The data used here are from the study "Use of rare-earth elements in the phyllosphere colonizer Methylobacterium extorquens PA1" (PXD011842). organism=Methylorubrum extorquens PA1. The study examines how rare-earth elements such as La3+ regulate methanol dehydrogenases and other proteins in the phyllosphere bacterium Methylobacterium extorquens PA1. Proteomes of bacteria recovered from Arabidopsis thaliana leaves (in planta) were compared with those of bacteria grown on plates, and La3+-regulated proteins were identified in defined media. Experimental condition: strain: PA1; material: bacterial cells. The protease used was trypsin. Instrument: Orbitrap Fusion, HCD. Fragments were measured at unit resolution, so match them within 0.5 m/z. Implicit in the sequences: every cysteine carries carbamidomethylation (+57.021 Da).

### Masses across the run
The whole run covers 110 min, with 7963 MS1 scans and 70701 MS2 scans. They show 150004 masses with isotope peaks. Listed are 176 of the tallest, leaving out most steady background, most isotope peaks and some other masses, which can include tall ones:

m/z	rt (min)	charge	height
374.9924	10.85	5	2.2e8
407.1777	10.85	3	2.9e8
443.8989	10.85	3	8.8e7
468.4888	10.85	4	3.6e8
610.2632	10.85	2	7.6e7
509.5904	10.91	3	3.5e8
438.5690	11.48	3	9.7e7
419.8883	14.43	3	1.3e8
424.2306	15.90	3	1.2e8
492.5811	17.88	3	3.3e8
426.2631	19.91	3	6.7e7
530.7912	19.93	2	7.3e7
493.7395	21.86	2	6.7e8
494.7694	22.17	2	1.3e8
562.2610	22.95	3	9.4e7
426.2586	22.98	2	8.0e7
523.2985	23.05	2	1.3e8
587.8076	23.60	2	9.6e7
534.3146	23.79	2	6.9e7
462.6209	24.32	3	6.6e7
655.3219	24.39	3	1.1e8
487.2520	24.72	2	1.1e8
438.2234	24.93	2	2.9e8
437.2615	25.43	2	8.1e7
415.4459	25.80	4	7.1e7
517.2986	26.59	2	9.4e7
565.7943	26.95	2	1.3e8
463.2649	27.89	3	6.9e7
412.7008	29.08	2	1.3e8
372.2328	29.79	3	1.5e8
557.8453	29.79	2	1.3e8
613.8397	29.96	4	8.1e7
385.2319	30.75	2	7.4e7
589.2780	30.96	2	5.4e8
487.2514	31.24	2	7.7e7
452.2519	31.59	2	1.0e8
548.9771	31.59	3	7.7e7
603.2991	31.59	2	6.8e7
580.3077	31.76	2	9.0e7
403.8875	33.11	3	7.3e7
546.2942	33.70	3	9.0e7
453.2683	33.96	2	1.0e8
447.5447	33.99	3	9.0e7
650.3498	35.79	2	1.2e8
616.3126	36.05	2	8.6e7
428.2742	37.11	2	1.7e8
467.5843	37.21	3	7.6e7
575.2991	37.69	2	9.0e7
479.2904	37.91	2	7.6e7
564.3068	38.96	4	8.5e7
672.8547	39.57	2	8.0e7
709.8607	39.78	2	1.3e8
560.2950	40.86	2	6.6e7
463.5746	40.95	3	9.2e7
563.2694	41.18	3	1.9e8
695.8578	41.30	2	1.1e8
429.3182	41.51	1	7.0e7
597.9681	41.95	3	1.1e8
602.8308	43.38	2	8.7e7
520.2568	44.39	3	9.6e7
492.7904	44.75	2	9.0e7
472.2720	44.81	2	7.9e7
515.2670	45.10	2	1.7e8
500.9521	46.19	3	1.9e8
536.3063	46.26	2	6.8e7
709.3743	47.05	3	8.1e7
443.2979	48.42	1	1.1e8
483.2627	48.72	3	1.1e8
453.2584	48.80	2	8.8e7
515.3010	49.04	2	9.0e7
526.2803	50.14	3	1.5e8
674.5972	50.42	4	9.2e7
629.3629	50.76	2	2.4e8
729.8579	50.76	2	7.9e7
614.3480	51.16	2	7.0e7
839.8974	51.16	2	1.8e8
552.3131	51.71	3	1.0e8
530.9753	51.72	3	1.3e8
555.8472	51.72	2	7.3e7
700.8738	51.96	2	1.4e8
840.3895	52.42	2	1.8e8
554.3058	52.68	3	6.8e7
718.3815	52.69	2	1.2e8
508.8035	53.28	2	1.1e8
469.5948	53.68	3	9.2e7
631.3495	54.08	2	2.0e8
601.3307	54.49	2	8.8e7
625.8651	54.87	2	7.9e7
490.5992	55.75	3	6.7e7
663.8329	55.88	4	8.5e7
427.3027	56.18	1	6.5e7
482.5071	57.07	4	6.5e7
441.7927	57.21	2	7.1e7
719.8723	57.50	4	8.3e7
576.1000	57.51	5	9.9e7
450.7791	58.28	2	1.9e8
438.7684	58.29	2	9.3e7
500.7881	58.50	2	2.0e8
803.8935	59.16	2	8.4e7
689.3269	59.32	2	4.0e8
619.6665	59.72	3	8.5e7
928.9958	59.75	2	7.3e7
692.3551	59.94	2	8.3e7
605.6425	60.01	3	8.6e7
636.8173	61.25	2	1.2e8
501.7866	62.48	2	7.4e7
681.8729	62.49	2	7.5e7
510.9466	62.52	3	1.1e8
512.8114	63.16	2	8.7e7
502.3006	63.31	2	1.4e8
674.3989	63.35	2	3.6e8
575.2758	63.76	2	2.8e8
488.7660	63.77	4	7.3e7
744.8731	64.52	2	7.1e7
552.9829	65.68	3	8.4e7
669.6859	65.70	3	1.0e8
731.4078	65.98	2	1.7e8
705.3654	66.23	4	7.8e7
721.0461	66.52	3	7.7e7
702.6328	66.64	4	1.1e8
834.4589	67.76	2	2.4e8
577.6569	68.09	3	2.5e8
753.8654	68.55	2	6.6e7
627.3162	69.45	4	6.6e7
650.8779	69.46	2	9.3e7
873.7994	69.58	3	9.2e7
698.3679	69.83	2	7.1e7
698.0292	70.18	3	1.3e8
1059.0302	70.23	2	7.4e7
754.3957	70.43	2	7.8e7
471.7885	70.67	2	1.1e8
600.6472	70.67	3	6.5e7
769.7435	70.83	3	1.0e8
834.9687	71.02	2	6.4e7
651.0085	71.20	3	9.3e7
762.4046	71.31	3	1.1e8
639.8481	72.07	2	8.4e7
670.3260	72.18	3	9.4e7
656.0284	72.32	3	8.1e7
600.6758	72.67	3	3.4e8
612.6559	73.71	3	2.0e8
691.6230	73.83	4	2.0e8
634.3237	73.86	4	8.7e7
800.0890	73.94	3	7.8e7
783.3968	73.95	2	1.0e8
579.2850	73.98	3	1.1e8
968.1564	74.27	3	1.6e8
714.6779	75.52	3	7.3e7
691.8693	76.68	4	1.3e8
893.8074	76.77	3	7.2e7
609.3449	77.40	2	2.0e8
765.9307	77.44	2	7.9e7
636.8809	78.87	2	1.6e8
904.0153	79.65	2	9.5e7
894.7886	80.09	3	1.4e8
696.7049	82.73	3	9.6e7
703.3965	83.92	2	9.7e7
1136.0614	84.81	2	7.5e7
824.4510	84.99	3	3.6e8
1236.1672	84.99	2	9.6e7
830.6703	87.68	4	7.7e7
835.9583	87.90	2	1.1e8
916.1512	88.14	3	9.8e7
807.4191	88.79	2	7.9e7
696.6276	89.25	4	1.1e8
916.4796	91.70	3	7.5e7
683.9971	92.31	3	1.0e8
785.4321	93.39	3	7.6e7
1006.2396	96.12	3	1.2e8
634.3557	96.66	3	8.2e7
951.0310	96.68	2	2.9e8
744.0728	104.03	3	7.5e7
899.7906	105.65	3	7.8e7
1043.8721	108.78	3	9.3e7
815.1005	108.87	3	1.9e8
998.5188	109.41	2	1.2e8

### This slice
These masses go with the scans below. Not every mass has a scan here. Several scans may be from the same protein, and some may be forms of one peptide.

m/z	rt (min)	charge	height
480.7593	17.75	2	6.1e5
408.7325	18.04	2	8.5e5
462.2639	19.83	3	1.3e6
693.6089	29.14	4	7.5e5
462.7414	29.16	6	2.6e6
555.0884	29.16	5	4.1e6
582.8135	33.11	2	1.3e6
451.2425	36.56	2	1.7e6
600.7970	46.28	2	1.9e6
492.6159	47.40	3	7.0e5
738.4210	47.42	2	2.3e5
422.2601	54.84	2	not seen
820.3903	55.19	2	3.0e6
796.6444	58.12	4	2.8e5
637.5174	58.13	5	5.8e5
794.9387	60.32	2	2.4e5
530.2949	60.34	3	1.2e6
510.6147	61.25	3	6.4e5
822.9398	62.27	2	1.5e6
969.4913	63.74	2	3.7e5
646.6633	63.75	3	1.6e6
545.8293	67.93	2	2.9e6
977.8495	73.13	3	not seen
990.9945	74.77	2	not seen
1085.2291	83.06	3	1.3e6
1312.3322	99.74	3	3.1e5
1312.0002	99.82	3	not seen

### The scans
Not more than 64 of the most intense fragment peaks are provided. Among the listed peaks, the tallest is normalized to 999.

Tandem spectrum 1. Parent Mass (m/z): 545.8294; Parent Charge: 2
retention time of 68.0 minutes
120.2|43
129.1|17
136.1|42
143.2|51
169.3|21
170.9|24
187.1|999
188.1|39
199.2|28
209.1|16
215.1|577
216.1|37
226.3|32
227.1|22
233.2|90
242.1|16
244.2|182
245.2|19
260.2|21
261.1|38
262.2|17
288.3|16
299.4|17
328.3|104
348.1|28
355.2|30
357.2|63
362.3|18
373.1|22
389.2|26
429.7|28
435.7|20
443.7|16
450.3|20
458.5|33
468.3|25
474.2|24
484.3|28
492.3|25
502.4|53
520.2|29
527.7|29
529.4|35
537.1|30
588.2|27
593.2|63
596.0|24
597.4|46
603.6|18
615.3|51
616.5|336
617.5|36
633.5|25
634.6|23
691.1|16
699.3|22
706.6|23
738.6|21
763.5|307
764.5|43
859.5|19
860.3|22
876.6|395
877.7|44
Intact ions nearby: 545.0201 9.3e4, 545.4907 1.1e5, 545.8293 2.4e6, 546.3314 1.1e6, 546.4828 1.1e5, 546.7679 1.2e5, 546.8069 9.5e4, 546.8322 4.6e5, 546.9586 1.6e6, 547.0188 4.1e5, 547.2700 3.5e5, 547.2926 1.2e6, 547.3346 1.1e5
Candidates, best first:
#1 TLLFSATLPK | almost certain
From: Putative ATP-independent RNA helicase, DEAD/DEAH-box family protein (TK0001_0872, A0A2N9AJF3, Methylorubrum extorquens)
What each peak is: 120.2: imm. F; 187.1: a2; 215.1: b2; 226.3: y2-18; 244.2: y2; 328.3: b3; 357.2: y3; 458.5: y4; 529.4: y5; 615.3: b6-18; 616.5: y6; 617.5: y6+i; 633.5: b6; 763.5: y7; 764.5: y7+i; 876.6: y8; 877.7: y8+i

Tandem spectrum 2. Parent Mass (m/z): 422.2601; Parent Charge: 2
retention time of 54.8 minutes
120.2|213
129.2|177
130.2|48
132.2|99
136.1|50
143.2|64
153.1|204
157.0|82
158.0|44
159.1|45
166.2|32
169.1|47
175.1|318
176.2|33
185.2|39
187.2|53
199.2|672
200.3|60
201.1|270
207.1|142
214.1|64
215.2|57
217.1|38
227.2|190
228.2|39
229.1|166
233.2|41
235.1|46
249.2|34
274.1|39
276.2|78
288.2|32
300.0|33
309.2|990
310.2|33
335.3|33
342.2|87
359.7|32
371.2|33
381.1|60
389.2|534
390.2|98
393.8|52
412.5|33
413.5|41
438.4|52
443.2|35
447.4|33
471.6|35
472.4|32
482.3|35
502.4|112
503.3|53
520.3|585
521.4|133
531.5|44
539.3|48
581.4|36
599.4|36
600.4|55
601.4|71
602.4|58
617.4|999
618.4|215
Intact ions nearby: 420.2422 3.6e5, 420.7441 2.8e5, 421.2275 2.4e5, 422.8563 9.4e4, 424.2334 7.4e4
Candidates, best first:
#1 LLPMLTR | almost certain
From: Putative ATP-independent RNA helicase, DEAD/DEAH-box family protein (TK0001_0872, A0A2N9AJF3, Methylorubrum extorquens)
What each peak is: 157.0: y1-18; 175.1: y1; 199.2: a2; 227.2: b2; 276.2: y2; 309.2: y5^2; 389.2: y3; 390.2: y3+i; 520.3: y4; 521.4: y4+i; 599.4: y5-18; 617.4: y5; 618.4: y5+i

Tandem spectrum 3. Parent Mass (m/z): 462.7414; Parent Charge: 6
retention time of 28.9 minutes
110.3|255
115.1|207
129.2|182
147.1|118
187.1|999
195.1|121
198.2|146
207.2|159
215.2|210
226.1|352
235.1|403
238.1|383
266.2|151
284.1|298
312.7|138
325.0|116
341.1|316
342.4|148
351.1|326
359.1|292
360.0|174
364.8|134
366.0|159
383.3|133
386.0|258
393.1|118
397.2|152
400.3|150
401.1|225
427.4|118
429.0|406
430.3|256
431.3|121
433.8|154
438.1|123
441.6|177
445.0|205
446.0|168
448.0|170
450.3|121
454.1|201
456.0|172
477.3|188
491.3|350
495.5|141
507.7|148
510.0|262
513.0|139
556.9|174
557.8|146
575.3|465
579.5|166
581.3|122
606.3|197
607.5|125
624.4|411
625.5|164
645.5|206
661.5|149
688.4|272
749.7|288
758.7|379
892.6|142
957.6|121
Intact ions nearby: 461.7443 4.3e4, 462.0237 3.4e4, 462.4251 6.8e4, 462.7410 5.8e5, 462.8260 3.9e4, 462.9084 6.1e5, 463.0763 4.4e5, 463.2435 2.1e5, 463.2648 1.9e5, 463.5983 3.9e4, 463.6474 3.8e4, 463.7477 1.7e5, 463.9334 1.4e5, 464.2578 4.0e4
Candidates, best first:
#1 TLPHQGAPGTAPQPPHVQPHVPAGDHK | highly likely
From: Sec-independent protein translocase protein TatA (tatA, A9W7L6, Methylorubrum extorquens)
What each peak is: 110.3: imm. H; 129.2: y1-18; 147.1: y1; 187.1: a2; 215.2: b2; 266.2: y2-18; 284.1: y2 or a3; 430.3: b9^2; 581.3: y16^3; 606.3: y6-18 or a6; 624.4: y6; 625.5: y6+i; 661.5: y12^2; 688.4: b7-17; 758.7: y14^2; 957.6: y9

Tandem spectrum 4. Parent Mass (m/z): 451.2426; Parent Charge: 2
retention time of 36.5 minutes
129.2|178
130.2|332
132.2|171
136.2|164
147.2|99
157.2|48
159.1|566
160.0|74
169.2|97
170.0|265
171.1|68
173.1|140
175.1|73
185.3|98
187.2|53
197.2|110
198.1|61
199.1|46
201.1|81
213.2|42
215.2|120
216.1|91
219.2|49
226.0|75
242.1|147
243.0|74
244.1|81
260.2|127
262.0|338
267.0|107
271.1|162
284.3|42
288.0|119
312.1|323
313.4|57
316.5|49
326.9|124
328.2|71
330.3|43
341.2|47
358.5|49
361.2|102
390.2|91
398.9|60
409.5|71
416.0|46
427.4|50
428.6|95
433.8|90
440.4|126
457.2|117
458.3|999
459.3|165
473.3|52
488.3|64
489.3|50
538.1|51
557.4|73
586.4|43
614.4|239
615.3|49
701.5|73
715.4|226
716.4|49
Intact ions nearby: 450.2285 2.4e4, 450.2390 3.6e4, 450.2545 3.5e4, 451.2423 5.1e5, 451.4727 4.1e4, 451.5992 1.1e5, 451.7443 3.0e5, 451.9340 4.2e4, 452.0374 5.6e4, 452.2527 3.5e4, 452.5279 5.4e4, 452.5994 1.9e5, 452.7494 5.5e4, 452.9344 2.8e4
Candidates, best first:
#1 WTGVPVDK | almost certain
From: Chaperone protein ClpB (clpB, B7L2I0, Methylorubrum extorquens)
What each peak is: 147.2: y1; 244.1: y2-18; 260.2: a2; 262.0: y2; 288.0: b2; 361.2: y3; 458.3: y4; 459.3: y4+i; 557.4: y5; 614.4: y6; 615.3: y6+i; 715.4: y7; 716.4: y7+i

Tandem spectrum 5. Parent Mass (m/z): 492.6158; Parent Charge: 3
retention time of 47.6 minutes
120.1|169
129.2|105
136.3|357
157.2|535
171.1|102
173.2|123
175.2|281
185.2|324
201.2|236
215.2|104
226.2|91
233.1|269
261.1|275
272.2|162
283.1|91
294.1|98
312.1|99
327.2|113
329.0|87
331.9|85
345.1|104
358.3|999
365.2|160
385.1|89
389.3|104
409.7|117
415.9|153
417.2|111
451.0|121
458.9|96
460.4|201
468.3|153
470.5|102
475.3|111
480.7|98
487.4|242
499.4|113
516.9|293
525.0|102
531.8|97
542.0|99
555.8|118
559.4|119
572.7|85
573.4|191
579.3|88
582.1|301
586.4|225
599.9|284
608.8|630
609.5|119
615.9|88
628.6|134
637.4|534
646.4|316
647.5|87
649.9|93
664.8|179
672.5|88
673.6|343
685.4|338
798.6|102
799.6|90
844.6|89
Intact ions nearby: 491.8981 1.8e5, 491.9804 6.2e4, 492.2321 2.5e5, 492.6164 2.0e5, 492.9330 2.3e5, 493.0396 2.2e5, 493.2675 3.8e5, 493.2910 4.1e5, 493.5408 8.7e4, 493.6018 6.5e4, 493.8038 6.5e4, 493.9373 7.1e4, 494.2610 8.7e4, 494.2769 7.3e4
Candidates, best first:
#1 ALEAGVHIVVGTPGR | almost certain
From: Putative ATP-independent RNA helicase, DEAD/DEAH-box family protein (TK0001_0872, A0A2N9AJF3, Methylorubrum extorquens)
What each peak is: 157.2: a2 or y1-18; 175.2: y1; 185.2: b2; 215.2: y2-17; 468.3: y9^2; 487.4: y5; 582.1: y12^2; 586.4: y6; 637.4: y13-18^2; 646.4: y13^2; 685.4: y7; 798.6: y8

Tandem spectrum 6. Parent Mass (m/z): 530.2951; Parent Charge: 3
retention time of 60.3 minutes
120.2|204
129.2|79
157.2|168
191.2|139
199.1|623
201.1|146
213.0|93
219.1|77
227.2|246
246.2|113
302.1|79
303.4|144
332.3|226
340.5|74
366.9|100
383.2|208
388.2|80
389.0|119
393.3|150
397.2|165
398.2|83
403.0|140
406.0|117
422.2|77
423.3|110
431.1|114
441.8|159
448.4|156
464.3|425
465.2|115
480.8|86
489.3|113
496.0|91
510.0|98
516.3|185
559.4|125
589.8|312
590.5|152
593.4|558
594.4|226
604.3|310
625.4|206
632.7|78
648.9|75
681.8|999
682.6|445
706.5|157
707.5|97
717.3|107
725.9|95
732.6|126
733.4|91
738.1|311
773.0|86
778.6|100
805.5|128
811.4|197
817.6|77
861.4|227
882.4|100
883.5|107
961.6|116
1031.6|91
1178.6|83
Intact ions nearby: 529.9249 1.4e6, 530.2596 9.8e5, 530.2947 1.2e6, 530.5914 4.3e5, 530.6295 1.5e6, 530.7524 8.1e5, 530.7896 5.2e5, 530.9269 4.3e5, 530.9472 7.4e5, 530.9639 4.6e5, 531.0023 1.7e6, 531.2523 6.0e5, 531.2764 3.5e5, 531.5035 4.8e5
Candidates, best first:
#1 LLLAFAVEKDGEAGR | almost certain
From: Chaperone protein ClpB (clpB, B7L2I0, Methylorubrum extorquens)
What each peak is: 120.2: imm. F; 157.2: y1-18; 199.1: a2; 227.2: b2; 340.5: b3; 366.9: y7^2; 393.3: b4-18; 422.2: y8-18^2; 431.1: y8^2; 480.8: y9^2; 489.3: y5; 516.3: y10^2; 589.8: y11^2; 604.3: y6; 625.4: y12^2; 681.8: y13^2; 738.1: y14^2; 861.4: y8; 1031.6: y10; 1178.6: y11

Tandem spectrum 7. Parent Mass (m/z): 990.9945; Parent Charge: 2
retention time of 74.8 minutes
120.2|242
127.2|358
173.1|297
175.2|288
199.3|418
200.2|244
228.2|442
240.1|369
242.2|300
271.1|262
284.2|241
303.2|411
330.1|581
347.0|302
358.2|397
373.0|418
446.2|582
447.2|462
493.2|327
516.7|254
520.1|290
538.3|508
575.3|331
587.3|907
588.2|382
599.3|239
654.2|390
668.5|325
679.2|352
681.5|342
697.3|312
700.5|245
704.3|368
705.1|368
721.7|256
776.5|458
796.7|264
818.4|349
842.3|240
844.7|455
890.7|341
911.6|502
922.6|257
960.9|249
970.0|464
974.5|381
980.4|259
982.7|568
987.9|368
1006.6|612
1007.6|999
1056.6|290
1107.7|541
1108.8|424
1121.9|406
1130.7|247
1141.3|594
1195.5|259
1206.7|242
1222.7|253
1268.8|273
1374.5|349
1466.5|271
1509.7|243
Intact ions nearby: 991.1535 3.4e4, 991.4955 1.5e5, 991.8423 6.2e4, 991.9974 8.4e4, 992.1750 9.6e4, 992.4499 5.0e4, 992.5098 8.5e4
Candidates, best first:
#1 [+43.0058]-DGMVEEAVTPAHIAGVVSR | more likely than not
From: Chaperone protein ClpB (clpB, B7L2I0, Methylorubrum extorquens), if the peptide is right
What each peak is: 175.2: y1; 347.0: b3; 446.2: b4; 575.3: b5; 704.3: b6; 1006.6: y10; 1107.7: y11; 1108.8: y11+i; 1206.7: y12

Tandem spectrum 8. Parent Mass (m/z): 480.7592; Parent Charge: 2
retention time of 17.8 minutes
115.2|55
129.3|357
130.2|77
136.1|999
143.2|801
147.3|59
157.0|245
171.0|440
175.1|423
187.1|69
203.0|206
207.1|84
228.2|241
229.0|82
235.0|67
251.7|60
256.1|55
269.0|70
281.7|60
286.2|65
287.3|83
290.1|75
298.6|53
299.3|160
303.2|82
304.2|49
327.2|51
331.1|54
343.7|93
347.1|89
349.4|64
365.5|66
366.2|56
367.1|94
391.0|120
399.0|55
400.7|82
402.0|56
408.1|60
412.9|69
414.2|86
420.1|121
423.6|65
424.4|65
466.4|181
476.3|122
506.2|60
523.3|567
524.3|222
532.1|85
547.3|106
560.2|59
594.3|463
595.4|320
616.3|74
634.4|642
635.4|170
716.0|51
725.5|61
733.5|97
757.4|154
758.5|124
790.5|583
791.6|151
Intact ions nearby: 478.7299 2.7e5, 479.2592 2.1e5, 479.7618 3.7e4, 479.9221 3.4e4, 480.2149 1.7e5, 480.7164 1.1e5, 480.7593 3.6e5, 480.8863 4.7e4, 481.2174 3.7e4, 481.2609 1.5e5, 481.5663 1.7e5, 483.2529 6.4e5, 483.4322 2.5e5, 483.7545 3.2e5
Candidates, best first:
#1 AVGVSAETAR | almost certain
From: Transcriptional regulator MntR (mntR, A0A1P8QQV4, Methylorubrum extorquens)
What each peak is: 143.2: a2; 171.0: b2; 175.1: y1; 228.2: b3; 299.3: a4; 327.2: b4; 414.2: b5; 476.3: y4; 547.3: y5; 616.3: y6-18; 634.4: y6; 635.4: y6+i; 733.5: y7; 790.5: y8; 791.6: y8+i

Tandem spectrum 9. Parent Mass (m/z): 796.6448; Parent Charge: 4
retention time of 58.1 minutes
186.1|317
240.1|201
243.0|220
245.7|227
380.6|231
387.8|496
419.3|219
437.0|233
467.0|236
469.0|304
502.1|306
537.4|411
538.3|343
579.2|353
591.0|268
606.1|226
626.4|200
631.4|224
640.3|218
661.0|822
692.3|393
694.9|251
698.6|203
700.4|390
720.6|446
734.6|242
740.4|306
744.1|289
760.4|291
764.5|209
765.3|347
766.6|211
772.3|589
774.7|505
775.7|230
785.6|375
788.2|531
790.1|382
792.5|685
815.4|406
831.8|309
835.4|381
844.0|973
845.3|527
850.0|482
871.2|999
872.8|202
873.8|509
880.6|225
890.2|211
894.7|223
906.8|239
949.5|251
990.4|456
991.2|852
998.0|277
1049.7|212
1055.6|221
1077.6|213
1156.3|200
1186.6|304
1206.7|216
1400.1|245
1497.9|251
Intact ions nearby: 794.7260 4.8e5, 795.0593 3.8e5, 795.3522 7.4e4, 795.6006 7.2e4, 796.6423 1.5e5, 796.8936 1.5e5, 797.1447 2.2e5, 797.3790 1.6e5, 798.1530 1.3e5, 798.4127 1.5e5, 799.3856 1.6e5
Candidates, best first:
#1 EMGQKPAPEVHPAGADAPLVDAEVHVESFR | highly likely
From: Transcriptional regulator MntR (mntR, A0A1P8QQV4, Methylorubrum extorquens)
What each peak is: 502.1: y8^2; 661.0: y19^3; 774.7: y6; 775.7: y6+i; 792.5: precursor-18^4; 844.0: b17^2; 850.0: b25^3; 871.2: y25^3; 873.8: y7; 906.8: y17^2; 1049.7: b10-18; 1156.3: b23^2; 1497.9: y13

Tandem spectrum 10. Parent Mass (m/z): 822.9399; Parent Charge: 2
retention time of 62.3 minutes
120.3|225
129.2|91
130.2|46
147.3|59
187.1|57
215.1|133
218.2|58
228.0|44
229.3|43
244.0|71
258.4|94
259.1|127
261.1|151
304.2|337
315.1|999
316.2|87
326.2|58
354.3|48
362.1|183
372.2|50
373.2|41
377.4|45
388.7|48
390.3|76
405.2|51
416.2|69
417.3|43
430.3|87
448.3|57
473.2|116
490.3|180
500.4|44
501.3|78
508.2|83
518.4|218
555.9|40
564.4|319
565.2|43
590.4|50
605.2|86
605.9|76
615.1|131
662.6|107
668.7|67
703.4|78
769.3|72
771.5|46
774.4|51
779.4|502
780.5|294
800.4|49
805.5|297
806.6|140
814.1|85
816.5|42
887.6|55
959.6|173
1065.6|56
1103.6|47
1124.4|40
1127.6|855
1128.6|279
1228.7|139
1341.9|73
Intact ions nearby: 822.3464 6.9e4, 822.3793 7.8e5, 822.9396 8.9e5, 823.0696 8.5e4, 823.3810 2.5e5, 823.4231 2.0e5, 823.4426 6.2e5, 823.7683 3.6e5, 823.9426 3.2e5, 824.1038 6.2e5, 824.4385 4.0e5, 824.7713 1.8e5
Candidates, best first:
#1 GVFLTPAGQALAEQSR | almost certain
From: Transcriptional regulator MntR (mntR, A0A1P8QQV4, Methylorubrum extorquens)
What each peak is: 120.3: imm. F; 129.2: a2; 304.2: b3; 372.2: y3-18; 390.3: y3; 417.3: b4; 490.3: a5; 500.4: b5-18; 501.3: y4-18; 518.4: b5; 564.4: y11^2; 590.4: y5; 615.1: y12^2; 662.6: y13-18^2; 703.4: y6; 774.4: y7; 814.1: precursor-18^2; 959.6: y9; 1127.6: y11; 1128.6: y11+i; 1228.7: y12; 1341.9: y13

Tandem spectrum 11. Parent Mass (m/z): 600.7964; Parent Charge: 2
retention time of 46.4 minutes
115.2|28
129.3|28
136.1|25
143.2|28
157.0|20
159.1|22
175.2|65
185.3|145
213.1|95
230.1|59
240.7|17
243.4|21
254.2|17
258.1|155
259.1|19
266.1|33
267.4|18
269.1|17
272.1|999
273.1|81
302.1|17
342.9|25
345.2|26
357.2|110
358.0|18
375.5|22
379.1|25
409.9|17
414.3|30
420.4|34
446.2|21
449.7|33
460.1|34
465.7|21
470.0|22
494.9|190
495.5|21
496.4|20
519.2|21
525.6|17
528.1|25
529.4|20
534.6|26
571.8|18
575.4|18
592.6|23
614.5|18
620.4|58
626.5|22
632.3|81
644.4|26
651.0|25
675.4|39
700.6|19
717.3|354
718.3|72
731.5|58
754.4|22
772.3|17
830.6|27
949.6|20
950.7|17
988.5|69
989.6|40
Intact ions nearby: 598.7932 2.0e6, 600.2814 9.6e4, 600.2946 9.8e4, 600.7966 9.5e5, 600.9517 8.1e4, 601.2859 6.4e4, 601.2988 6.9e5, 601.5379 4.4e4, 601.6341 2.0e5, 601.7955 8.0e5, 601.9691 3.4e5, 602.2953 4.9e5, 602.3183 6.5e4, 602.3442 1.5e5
Candidates, best first:
#1 IVPCVGGMDPR | almost certain
From: Putative ATP-independent RNA helicase, DEAD/DEAH-box family protein (TK0001_0872, A0A2N9AJF3, Methylorubrum extorquens)
What each peak is: 175.2: y1; 185.3: a2; 213.1: b2; 272.1: y2; 357.2: y7-18^2; 446.2: y8^2; 494.9: y9^2; 626.5: b6; 632.3: y6; 731.5: y7; 988.5: y9; 989.6: y9+i

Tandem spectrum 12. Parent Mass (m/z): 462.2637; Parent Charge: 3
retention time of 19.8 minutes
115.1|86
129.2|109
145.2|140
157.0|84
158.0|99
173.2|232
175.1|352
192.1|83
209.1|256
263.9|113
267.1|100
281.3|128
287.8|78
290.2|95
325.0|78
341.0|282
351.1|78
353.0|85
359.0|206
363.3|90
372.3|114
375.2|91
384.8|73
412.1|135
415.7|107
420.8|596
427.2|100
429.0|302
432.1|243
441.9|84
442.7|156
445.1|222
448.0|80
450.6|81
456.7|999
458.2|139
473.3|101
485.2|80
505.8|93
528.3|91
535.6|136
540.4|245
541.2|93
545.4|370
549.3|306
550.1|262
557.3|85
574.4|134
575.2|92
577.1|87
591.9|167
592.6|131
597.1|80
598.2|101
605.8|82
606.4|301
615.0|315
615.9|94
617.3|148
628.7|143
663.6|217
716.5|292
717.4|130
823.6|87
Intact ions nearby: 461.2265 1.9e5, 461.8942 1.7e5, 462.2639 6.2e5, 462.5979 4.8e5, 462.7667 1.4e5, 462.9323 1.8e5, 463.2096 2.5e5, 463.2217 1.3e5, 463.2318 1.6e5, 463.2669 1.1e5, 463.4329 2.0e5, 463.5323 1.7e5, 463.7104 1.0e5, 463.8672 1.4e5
Candidates, best first:
#1 RGQIGRGDIGSIR | almost certain
From: Putative ATP-independent RNA helicase, DEAD/DEAH-box family protein (TK0001_0872, A0A2N9AJF3, Methylorubrum extorquens)
What each peak is: 129.2: a1; 175.1: y1; 325.0: b3-17; 363.3: b7^2; 375.2: y3; 420.8: b8^2; 432.1: y4; 505.8: b10^2; 528.3: y5-17; 545.4: y5; 549.3: b11^2; 605.8: b12^2 or y12-18^2; 615.0: y12^2

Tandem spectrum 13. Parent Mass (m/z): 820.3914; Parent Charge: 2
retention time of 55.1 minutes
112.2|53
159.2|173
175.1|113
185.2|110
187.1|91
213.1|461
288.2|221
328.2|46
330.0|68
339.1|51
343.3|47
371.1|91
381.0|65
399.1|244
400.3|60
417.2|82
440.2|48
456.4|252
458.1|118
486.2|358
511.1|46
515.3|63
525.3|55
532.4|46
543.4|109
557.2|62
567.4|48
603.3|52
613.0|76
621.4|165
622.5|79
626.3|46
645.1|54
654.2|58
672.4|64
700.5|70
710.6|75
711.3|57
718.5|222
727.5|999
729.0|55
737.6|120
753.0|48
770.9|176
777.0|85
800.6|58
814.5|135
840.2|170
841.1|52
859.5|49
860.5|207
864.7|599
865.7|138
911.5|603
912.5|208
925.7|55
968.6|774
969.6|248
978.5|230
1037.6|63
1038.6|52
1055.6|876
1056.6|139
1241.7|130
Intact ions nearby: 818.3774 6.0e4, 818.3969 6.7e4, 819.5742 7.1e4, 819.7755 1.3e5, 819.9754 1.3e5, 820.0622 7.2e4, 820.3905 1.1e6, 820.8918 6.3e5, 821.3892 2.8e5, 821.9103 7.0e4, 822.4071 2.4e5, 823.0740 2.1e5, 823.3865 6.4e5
Candidates, best first:
#1 VSPDWSGPPNADEIR | almost certain
From: Putative ATP-independent RNA helicase, DEAD/DEAH-box family protein (TK0001_0872, A0A2N9AJF3, Methylorubrum extorquens)
What each peak is: 175.1: y1; 187.1: b2; 288.2: y2; 417.2: y3; 456.4: y8^2; 515.3: y4-17; 532.4: y4; 567.4: b5-18; 603.3: y5; 621.4: y11^2; 672.4: b6; 700.5: y6-17; 711.3: b7-18; 718.5: y13-18^2; 727.5: y13^2; 770.9: y14^2; 814.5: y7; 911.5: y8; 912.5: y8+i; 968.6: y9; 969.6: y9+i; 1055.6: y10; 1056.6: y10+i; 1241.7: y11

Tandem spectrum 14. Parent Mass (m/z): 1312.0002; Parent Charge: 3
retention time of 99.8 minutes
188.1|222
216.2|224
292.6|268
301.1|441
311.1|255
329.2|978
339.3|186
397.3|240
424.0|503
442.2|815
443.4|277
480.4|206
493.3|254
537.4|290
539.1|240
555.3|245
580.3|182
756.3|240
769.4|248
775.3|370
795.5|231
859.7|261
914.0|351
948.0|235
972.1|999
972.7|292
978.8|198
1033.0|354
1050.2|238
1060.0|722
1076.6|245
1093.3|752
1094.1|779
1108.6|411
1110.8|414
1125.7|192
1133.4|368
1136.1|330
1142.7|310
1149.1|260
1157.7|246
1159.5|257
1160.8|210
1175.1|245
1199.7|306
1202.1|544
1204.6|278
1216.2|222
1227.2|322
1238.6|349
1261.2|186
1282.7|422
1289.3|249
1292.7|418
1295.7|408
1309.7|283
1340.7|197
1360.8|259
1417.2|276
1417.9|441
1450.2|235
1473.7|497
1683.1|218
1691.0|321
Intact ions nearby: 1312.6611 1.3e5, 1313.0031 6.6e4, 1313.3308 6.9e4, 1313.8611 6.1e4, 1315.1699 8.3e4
Candidates, best first:
#1 NTLLIMTSNLGSEYLVNQPAGQDTDVVRDEVMGVVR | highly likely
From: Chaperone protein ClpB (clpB, B7L2I0, Methylorubrum extorquens)
What each peak is: 188.1: a2; 216.2: b2; 301.1: a3; 311.1: b3-18; 329.2: b3; 442.2: b4; 443.4: b4+i; 537.4: b5-18; 555.3: b5; 580.3: y10^2 or b11^2; 769.4: b7-18 or b14^2; 795.5: y14^2; 859.7: y15^2; 972.1: y18^2; 1050.2: y29^3; 1093.3: y20^2; 1142.7: y21^2; 1159.5: y10; 1417.2: y26^2; 1473.7: y27^2

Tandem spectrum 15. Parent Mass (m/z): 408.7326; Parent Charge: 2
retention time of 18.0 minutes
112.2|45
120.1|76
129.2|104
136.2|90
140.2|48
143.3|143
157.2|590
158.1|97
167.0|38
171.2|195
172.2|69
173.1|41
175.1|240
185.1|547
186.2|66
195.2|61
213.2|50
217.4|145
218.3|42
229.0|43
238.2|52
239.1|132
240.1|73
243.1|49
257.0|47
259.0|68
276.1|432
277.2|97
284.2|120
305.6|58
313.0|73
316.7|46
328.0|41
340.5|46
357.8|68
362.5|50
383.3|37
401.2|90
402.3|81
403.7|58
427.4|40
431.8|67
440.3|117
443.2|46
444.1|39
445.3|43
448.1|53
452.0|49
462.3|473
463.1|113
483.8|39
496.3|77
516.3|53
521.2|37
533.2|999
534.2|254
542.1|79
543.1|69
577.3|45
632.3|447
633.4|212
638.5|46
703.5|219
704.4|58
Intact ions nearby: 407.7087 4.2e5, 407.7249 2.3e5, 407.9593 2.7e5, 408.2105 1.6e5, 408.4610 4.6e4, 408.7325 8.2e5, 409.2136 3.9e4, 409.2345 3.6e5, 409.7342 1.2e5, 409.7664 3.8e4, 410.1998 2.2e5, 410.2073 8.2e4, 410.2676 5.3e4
Candidates, best first:
#1 LAVAGETR | almost certain
From: Putative ATP-independent RNA helicase, DEAD/DEAH-box family protein (TK0001_0872, A0A2N9AJF3, Methylorubrum extorquens)
What each peak is: 157.2: a2; 167.0: b2-18; 175.1: y1; 185.1: b2; 276.1: y2; 284.2: b3; 445.3: y4-17; 462.3: y4; 463.1: y4+i; 533.2: y5; 534.2: y5+i; 632.3: y6; 633.4: y6+i

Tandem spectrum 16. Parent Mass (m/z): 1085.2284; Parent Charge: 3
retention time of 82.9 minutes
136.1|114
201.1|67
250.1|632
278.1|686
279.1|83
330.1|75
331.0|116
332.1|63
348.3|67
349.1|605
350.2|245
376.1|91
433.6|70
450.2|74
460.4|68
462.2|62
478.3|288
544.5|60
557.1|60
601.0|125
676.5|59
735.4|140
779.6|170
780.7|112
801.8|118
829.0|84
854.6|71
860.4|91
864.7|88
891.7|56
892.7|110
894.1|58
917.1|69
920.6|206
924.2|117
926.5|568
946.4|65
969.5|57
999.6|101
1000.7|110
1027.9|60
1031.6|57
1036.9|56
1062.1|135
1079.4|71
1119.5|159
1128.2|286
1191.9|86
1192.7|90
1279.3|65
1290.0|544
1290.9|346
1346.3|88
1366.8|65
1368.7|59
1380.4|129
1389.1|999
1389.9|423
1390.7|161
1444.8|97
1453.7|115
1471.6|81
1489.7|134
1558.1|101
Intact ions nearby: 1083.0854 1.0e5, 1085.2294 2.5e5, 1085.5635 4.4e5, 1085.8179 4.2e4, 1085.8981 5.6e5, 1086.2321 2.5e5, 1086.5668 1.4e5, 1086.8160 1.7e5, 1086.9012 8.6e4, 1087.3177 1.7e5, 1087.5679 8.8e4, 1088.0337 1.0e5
Candidates, best first:
#1 NYAEPTPVQQAVLDAVPERDLLVSAQTGSGK | highly likely
From: Putative ATP-independent RNA helicase, DEAD/DEAH-box family protein (TK0001_0872, A0A2N9AJF3, Methylorubrum extorquens)
What each peak is: 136.1: imm. Y; 250.1: a2; 278.1: b2; 330.1: y4-18; 331.0: b3-18 or y4-17; 348.3: y4; 349.1: b3; 450.2: a4; 478.3: b4; 557.1: b5-18; 735.4: y8; 779.6: y15^2; 829.0: y16^2; 860.4: y25^3; 864.7: y17^2; 894.1: y26^3; 926.5: y27^3; 1000.7: b9; 1027.9: y20^2; 1079.4: precursor-18^3; 1191.9: y23^2; 1290.0: y25^2; 1389.1: y27^2; 1453.7: b27^2 or y28^2

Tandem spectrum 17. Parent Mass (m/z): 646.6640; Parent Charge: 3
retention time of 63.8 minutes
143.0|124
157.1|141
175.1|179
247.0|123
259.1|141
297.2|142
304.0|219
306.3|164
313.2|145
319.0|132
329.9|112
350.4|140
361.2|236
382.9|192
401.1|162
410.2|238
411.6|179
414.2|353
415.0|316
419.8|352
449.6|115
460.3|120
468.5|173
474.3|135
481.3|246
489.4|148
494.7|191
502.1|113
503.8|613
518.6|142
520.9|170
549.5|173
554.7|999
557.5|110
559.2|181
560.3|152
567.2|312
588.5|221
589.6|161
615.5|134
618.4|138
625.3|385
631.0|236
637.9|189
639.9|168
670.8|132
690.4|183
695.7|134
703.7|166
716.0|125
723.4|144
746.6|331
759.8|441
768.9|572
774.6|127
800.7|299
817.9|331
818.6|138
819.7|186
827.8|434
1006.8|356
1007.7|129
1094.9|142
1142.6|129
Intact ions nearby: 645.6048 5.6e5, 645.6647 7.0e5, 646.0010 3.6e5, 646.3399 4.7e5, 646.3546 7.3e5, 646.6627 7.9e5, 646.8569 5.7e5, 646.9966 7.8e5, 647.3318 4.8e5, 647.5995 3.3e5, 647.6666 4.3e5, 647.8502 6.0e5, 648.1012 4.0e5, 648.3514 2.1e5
Candidates, best first:
#1 DGMVEEAVTPAHIAGVVSR | almost certain
From: Chaperone protein ClpB (clpB, B7L2I0, Methylorubrum extorquens)
What each peak is: 157.1: y1-18; 175.1: y1; 304.0: b3 or y9^3; 361.2: y3; 419.8: y8^2; 460.3: y4; 503.8: y10^2; 554.7: y11^2; 588.5: y6; 768.9: y15^2; 817.9: y16^2; 1006.8: y10; 1007.7: y10+i

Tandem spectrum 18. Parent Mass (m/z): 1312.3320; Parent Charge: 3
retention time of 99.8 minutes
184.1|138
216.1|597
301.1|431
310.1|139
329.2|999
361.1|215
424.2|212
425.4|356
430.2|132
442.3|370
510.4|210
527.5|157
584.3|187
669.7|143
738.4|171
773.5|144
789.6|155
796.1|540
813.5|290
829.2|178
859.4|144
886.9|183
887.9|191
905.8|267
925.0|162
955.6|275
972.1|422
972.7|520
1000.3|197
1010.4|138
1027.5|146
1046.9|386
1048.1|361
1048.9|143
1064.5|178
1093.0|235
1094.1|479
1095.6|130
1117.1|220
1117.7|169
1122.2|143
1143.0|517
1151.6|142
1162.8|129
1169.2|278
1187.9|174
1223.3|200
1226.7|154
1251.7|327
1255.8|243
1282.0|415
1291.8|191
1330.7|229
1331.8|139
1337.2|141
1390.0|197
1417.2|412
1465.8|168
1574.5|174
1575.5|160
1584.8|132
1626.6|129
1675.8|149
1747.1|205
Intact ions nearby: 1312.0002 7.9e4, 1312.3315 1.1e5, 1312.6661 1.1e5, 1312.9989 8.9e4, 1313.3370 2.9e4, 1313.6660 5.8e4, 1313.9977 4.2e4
Candidates, best first:
#1 NTLLIMTSNLGSEYLVNQPAGQDTDVVRDEVMGVVR as its M+1 isotope | highly likely
From: Chaperone protein ClpB (clpB, B7L2I0, Methylorubrum extorquens)
What each peak is: 216.1: b2; 301.1: a3; 329.2: b3; 424.2: b4-18; 430.2: y4; 442.3: b4; 789.6: y7; 859.4: y15^2; 887.9: y16^2; 972.1: y18^2; 1093.0: y20^2; 1143.0: y21^2; 1417.2: y26^2; 1574.5: y29^2; 1747.1: y32^2

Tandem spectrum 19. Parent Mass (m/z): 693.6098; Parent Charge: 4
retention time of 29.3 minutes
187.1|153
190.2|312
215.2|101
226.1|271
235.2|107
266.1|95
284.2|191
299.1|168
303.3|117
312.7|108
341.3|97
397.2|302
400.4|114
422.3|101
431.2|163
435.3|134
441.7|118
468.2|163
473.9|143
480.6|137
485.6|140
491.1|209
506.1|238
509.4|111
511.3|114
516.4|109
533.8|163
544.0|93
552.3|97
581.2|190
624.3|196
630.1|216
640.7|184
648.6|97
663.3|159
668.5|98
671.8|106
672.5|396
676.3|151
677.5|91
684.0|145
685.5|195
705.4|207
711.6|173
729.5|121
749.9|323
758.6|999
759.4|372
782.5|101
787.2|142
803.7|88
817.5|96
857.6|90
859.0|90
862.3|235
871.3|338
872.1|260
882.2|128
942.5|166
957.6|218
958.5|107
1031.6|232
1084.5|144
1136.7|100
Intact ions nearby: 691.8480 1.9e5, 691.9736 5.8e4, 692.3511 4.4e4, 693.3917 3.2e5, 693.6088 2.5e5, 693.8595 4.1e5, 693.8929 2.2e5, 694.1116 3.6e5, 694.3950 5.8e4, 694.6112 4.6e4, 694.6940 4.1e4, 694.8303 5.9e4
The same neutral mass as scan 3, at another charge and at about the same time. The peaks in common include scan 3's b2, y6, y9 and y14^2.
Candidates, best first:
#1 TLPHQGAPGTAPQPPHVQPHVPAGDHK | almost certain
From: Sec-independent protein translocase protein TatA (tatA, A9W7L6, Methylorubrum extorquens)
What each peak is: 187.1: a2; 215.2: b2; 284.2: y2; 312.7: y6^2; 516.4: b11^2; 624.3: y6; 668.5: b14-18^2; 705.4: b7; 758.6: y14^2; 871.3: y16^2; 942.5: b10-18; 957.6: y9; 958.5: y9+i; 1031.6: b11

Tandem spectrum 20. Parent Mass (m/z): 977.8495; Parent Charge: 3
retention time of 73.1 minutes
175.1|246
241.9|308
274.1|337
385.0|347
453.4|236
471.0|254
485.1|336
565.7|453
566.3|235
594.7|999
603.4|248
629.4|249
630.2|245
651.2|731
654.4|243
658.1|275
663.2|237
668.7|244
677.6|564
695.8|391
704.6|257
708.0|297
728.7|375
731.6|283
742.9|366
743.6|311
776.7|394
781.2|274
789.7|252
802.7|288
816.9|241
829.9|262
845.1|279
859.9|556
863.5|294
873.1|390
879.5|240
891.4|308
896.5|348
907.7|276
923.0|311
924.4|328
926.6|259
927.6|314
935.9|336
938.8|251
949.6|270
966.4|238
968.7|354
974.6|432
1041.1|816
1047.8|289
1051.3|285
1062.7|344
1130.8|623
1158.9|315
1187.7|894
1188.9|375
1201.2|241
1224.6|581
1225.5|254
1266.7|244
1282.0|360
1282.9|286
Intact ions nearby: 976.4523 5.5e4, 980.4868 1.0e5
Candidates, best first:
#1 AGLQDPNRPIGSFMFLGPTGVGKTELTK | highly likely
From: Chaperone protein ClpB (clpB, B7L2I0, Methylorubrum extorquens)
What each peak is: 485.1: b5; 651.2: y13^2; 677.6: b13^2; 742.9: b14^2; 776.7: y7; 781.2: y15-18^2 or b23^3; 816.9: b15^2 or y23^3; 863.5: y16^2; 873.1: b16^2; 926.6: y18-18^2; 935.9: y18^2; 949.6: b9; 1062.7: b10; 1130.8: y11; 1187.7: y12; 1188.9: y12+i; 1224.6: y23^2; 1282.0: y24^2

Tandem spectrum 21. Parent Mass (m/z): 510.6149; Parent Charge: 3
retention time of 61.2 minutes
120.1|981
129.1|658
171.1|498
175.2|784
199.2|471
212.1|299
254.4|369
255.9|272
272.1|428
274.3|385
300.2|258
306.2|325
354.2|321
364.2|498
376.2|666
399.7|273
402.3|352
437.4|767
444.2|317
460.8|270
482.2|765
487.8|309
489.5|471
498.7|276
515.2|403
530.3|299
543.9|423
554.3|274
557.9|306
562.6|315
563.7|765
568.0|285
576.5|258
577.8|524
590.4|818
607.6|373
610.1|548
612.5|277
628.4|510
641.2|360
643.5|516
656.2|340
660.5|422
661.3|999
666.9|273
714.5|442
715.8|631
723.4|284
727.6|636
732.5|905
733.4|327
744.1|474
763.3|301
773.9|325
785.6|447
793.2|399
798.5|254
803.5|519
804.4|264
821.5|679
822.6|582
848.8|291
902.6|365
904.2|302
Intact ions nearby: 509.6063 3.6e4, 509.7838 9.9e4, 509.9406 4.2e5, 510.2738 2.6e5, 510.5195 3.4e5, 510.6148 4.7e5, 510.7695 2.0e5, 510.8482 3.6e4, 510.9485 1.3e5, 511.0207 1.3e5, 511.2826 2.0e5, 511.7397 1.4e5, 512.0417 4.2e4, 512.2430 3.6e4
Candidates, best first:
#1 IQDSALVAAATLSNR | almost certain
From: Chaperone protein ClpB (clpB, B7L2I0, Methylorubrum extorquens)
What each peak is: 175.2: y1; 364.2: b7^2; 376.2: y3; 399.7: b8^2; 402.3: y8^2; 444.2: b4; 489.5: y4; 515.2: b5; 543.9: y11^2; 590.4: y5; 612.5: b13-18^2; 628.4: b6; 661.3: y6; 732.5: y7; 733.4: y7+i; 798.5: b8; 803.5: y8; 804.4: y8+i; 902.6: y9

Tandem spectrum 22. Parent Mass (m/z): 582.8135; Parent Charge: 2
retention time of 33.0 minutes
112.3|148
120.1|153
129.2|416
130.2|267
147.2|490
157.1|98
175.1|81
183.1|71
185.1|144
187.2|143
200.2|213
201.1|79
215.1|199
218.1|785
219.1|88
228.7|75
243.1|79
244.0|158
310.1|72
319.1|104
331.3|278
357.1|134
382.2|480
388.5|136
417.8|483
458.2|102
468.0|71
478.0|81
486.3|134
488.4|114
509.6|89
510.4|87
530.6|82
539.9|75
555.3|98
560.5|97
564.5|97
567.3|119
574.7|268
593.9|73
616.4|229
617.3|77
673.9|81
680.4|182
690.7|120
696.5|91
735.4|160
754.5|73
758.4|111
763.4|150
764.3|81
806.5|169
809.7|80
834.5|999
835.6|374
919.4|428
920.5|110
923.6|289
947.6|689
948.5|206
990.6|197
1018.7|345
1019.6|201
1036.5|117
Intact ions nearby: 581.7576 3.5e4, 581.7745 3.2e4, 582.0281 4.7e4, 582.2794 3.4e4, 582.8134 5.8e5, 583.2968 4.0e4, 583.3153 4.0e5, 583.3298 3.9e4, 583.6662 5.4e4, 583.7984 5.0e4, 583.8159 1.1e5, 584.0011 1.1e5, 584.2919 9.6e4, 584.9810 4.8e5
Candidates, best first:
#1 RAEQMFAIAK | almost certain
From: Putative ATP-independent RNA helicase, DEAD/DEAH-box family protein (TK0001_0872, A0A2N9AJF3, Methylorubrum extorquens)
What each peak is: 120.1: imm. F; 129.2: a1; 147.2: y1; 200.2: a2 or y2-18; 218.1: y2; 331.3: y3; 357.1: b3; 382.2: b6^2; 417.8: b7^2; 616.4: b5; 617.3: b5+i; 680.4: y6; 735.4: a6; 763.4: b6; 764.3: b6+i; 834.5: b7; 835.6: b7+i; 947.6: b8; 948.5: b8+i; 990.6: y9-18 or a9; 1018.7: b9; 1019.6: b9+i

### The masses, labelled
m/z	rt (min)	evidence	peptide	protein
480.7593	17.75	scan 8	AVGVSAETAR	mntR
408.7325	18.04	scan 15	LAVAGETR	Putative ATP-independent RNA helicase, DEAD/DEAH-box family protein (A0A2N9AJF3)
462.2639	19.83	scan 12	RGQIGRGDIGSIR	Putative ATP-independent RNA helicase, DEAD/DEAH-box family protein (A0A2N9AJF3)
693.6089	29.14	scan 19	TLPHQGAPGTAPQPPHVQPHVPAGDHK	tatA
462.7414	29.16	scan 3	TLPHQGAPGTAPQPPHVQPHVPAGDHK	tatA
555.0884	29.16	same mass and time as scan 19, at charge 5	TLPHQGAPGTAPQPPHVQPHVPAGDHK	tatA
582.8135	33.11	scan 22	RAEQMFAIAK	Putative ATP-independent RNA helicase, DEAD/DEAH-box family protein (A0A2N9AJF3)
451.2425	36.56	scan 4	WTGVPVDK	clpB
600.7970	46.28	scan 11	IVPCVGGMDPR	Putative ATP-independent RNA helicase, DEAD/DEAH-box family protein (A0A2N9AJF3)
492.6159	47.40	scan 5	ALEAGVHIVVGTPGR	Putative ATP-independent RNA helicase, DEAD/DEAH-box family protein (A0A2N9AJF3)
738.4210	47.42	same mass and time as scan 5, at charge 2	ALEAGVHIVVGTPGR	Putative ATP-independent RNA helicase, DEAD/DEAH-box family protein (A0A2N9AJF3)
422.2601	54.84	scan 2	LLPMLTR	Putative ATP-independent RNA helicase, DEAD/DEAH-box family protein (A0A2N9AJF3)
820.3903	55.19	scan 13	VSPDWSGPPNADEIR	Putative ATP-independent RNA helicase, DEAD/DEAH-box family protein (A0A2N9AJF3)
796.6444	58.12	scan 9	EMGQKPAPEVHPAGADAPLVDAEVHVESFR	mntR
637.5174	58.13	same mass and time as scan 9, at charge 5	EMGQKPAPEVHPAGADAPLVDAEVHVESFR	mntR
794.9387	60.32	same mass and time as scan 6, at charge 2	LLLAFAVEKDGEAGR	clpB
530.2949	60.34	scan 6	LLLAFAVEKDGEAGR	clpB
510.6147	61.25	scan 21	IQDSALVAAATLSNR	clpB
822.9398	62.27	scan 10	GVFLTPAGQALAEQSR	mntR
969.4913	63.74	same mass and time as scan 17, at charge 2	DGMVEEAVTPAHIAGVVSR	clpB
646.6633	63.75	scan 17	DGMVEEAVTPAHIAGVVSR	clpB
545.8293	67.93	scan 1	TLLFSATLPK	Putative ATP-independent RNA helicase, DEAD/DEAH-box family protein (A0A2N9AJF3)
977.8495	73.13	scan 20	AGLQDPNRPIGSFMFLGPTGVGKTELTK	clpB
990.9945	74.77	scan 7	[+43.0058]-DGMVEEAVTPAHIAGVVSR (uncertain)	clpB, if the peptide is right
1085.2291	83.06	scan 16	NYAEPTPVQQAVLDAVPERDLLVSAQTGSGK	Putative ATP-independent RNA helicase, DEAD/DEAH-box family protein (A0A2N9AJF3)
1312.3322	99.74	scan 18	NTLLIMTSNLGSEYLVNQPAGQDTDVVRDEVMGVVR as its M+1 isotope	clpB
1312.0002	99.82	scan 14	NTLLIMTSNLGSEYLVNQPAGQDTDVVRDEVMGVVR	clpB

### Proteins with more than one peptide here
- Scans 1, 2, 5, 11, 12, 13, 15, 16 and 22: 9 peptides of Putative ATP-independent RNA helicase, DEAD/DEAH-box family protein (TK0001_0872, A0A2N9AJF3, Methylorubrum extorquens). These scans cover residues 18-48, 103-113, 118-132, 180-189, 205-212, 353-377 and 484-503 of its 568 residues.
- Scans 4, 6, 14, 17, 18, 20 and 21: 6 peptides of Chaperone protein ClpB (clpB, B7L2I0, Methylorubrum extorquens). These scans cover residues 111-125, 366-380, 528-554, 593-620 and 715-750 of its 874 residues. Scan 7 may belong here too.
- Scans 8, 9 and 10: 3 peptides of Transcriptional regulator MntR (mntR, A0A1P8QQV4, Methylorubrum extorquens). These scans cover residues 11-40, 104-119 and 131-140 of its 166 residues.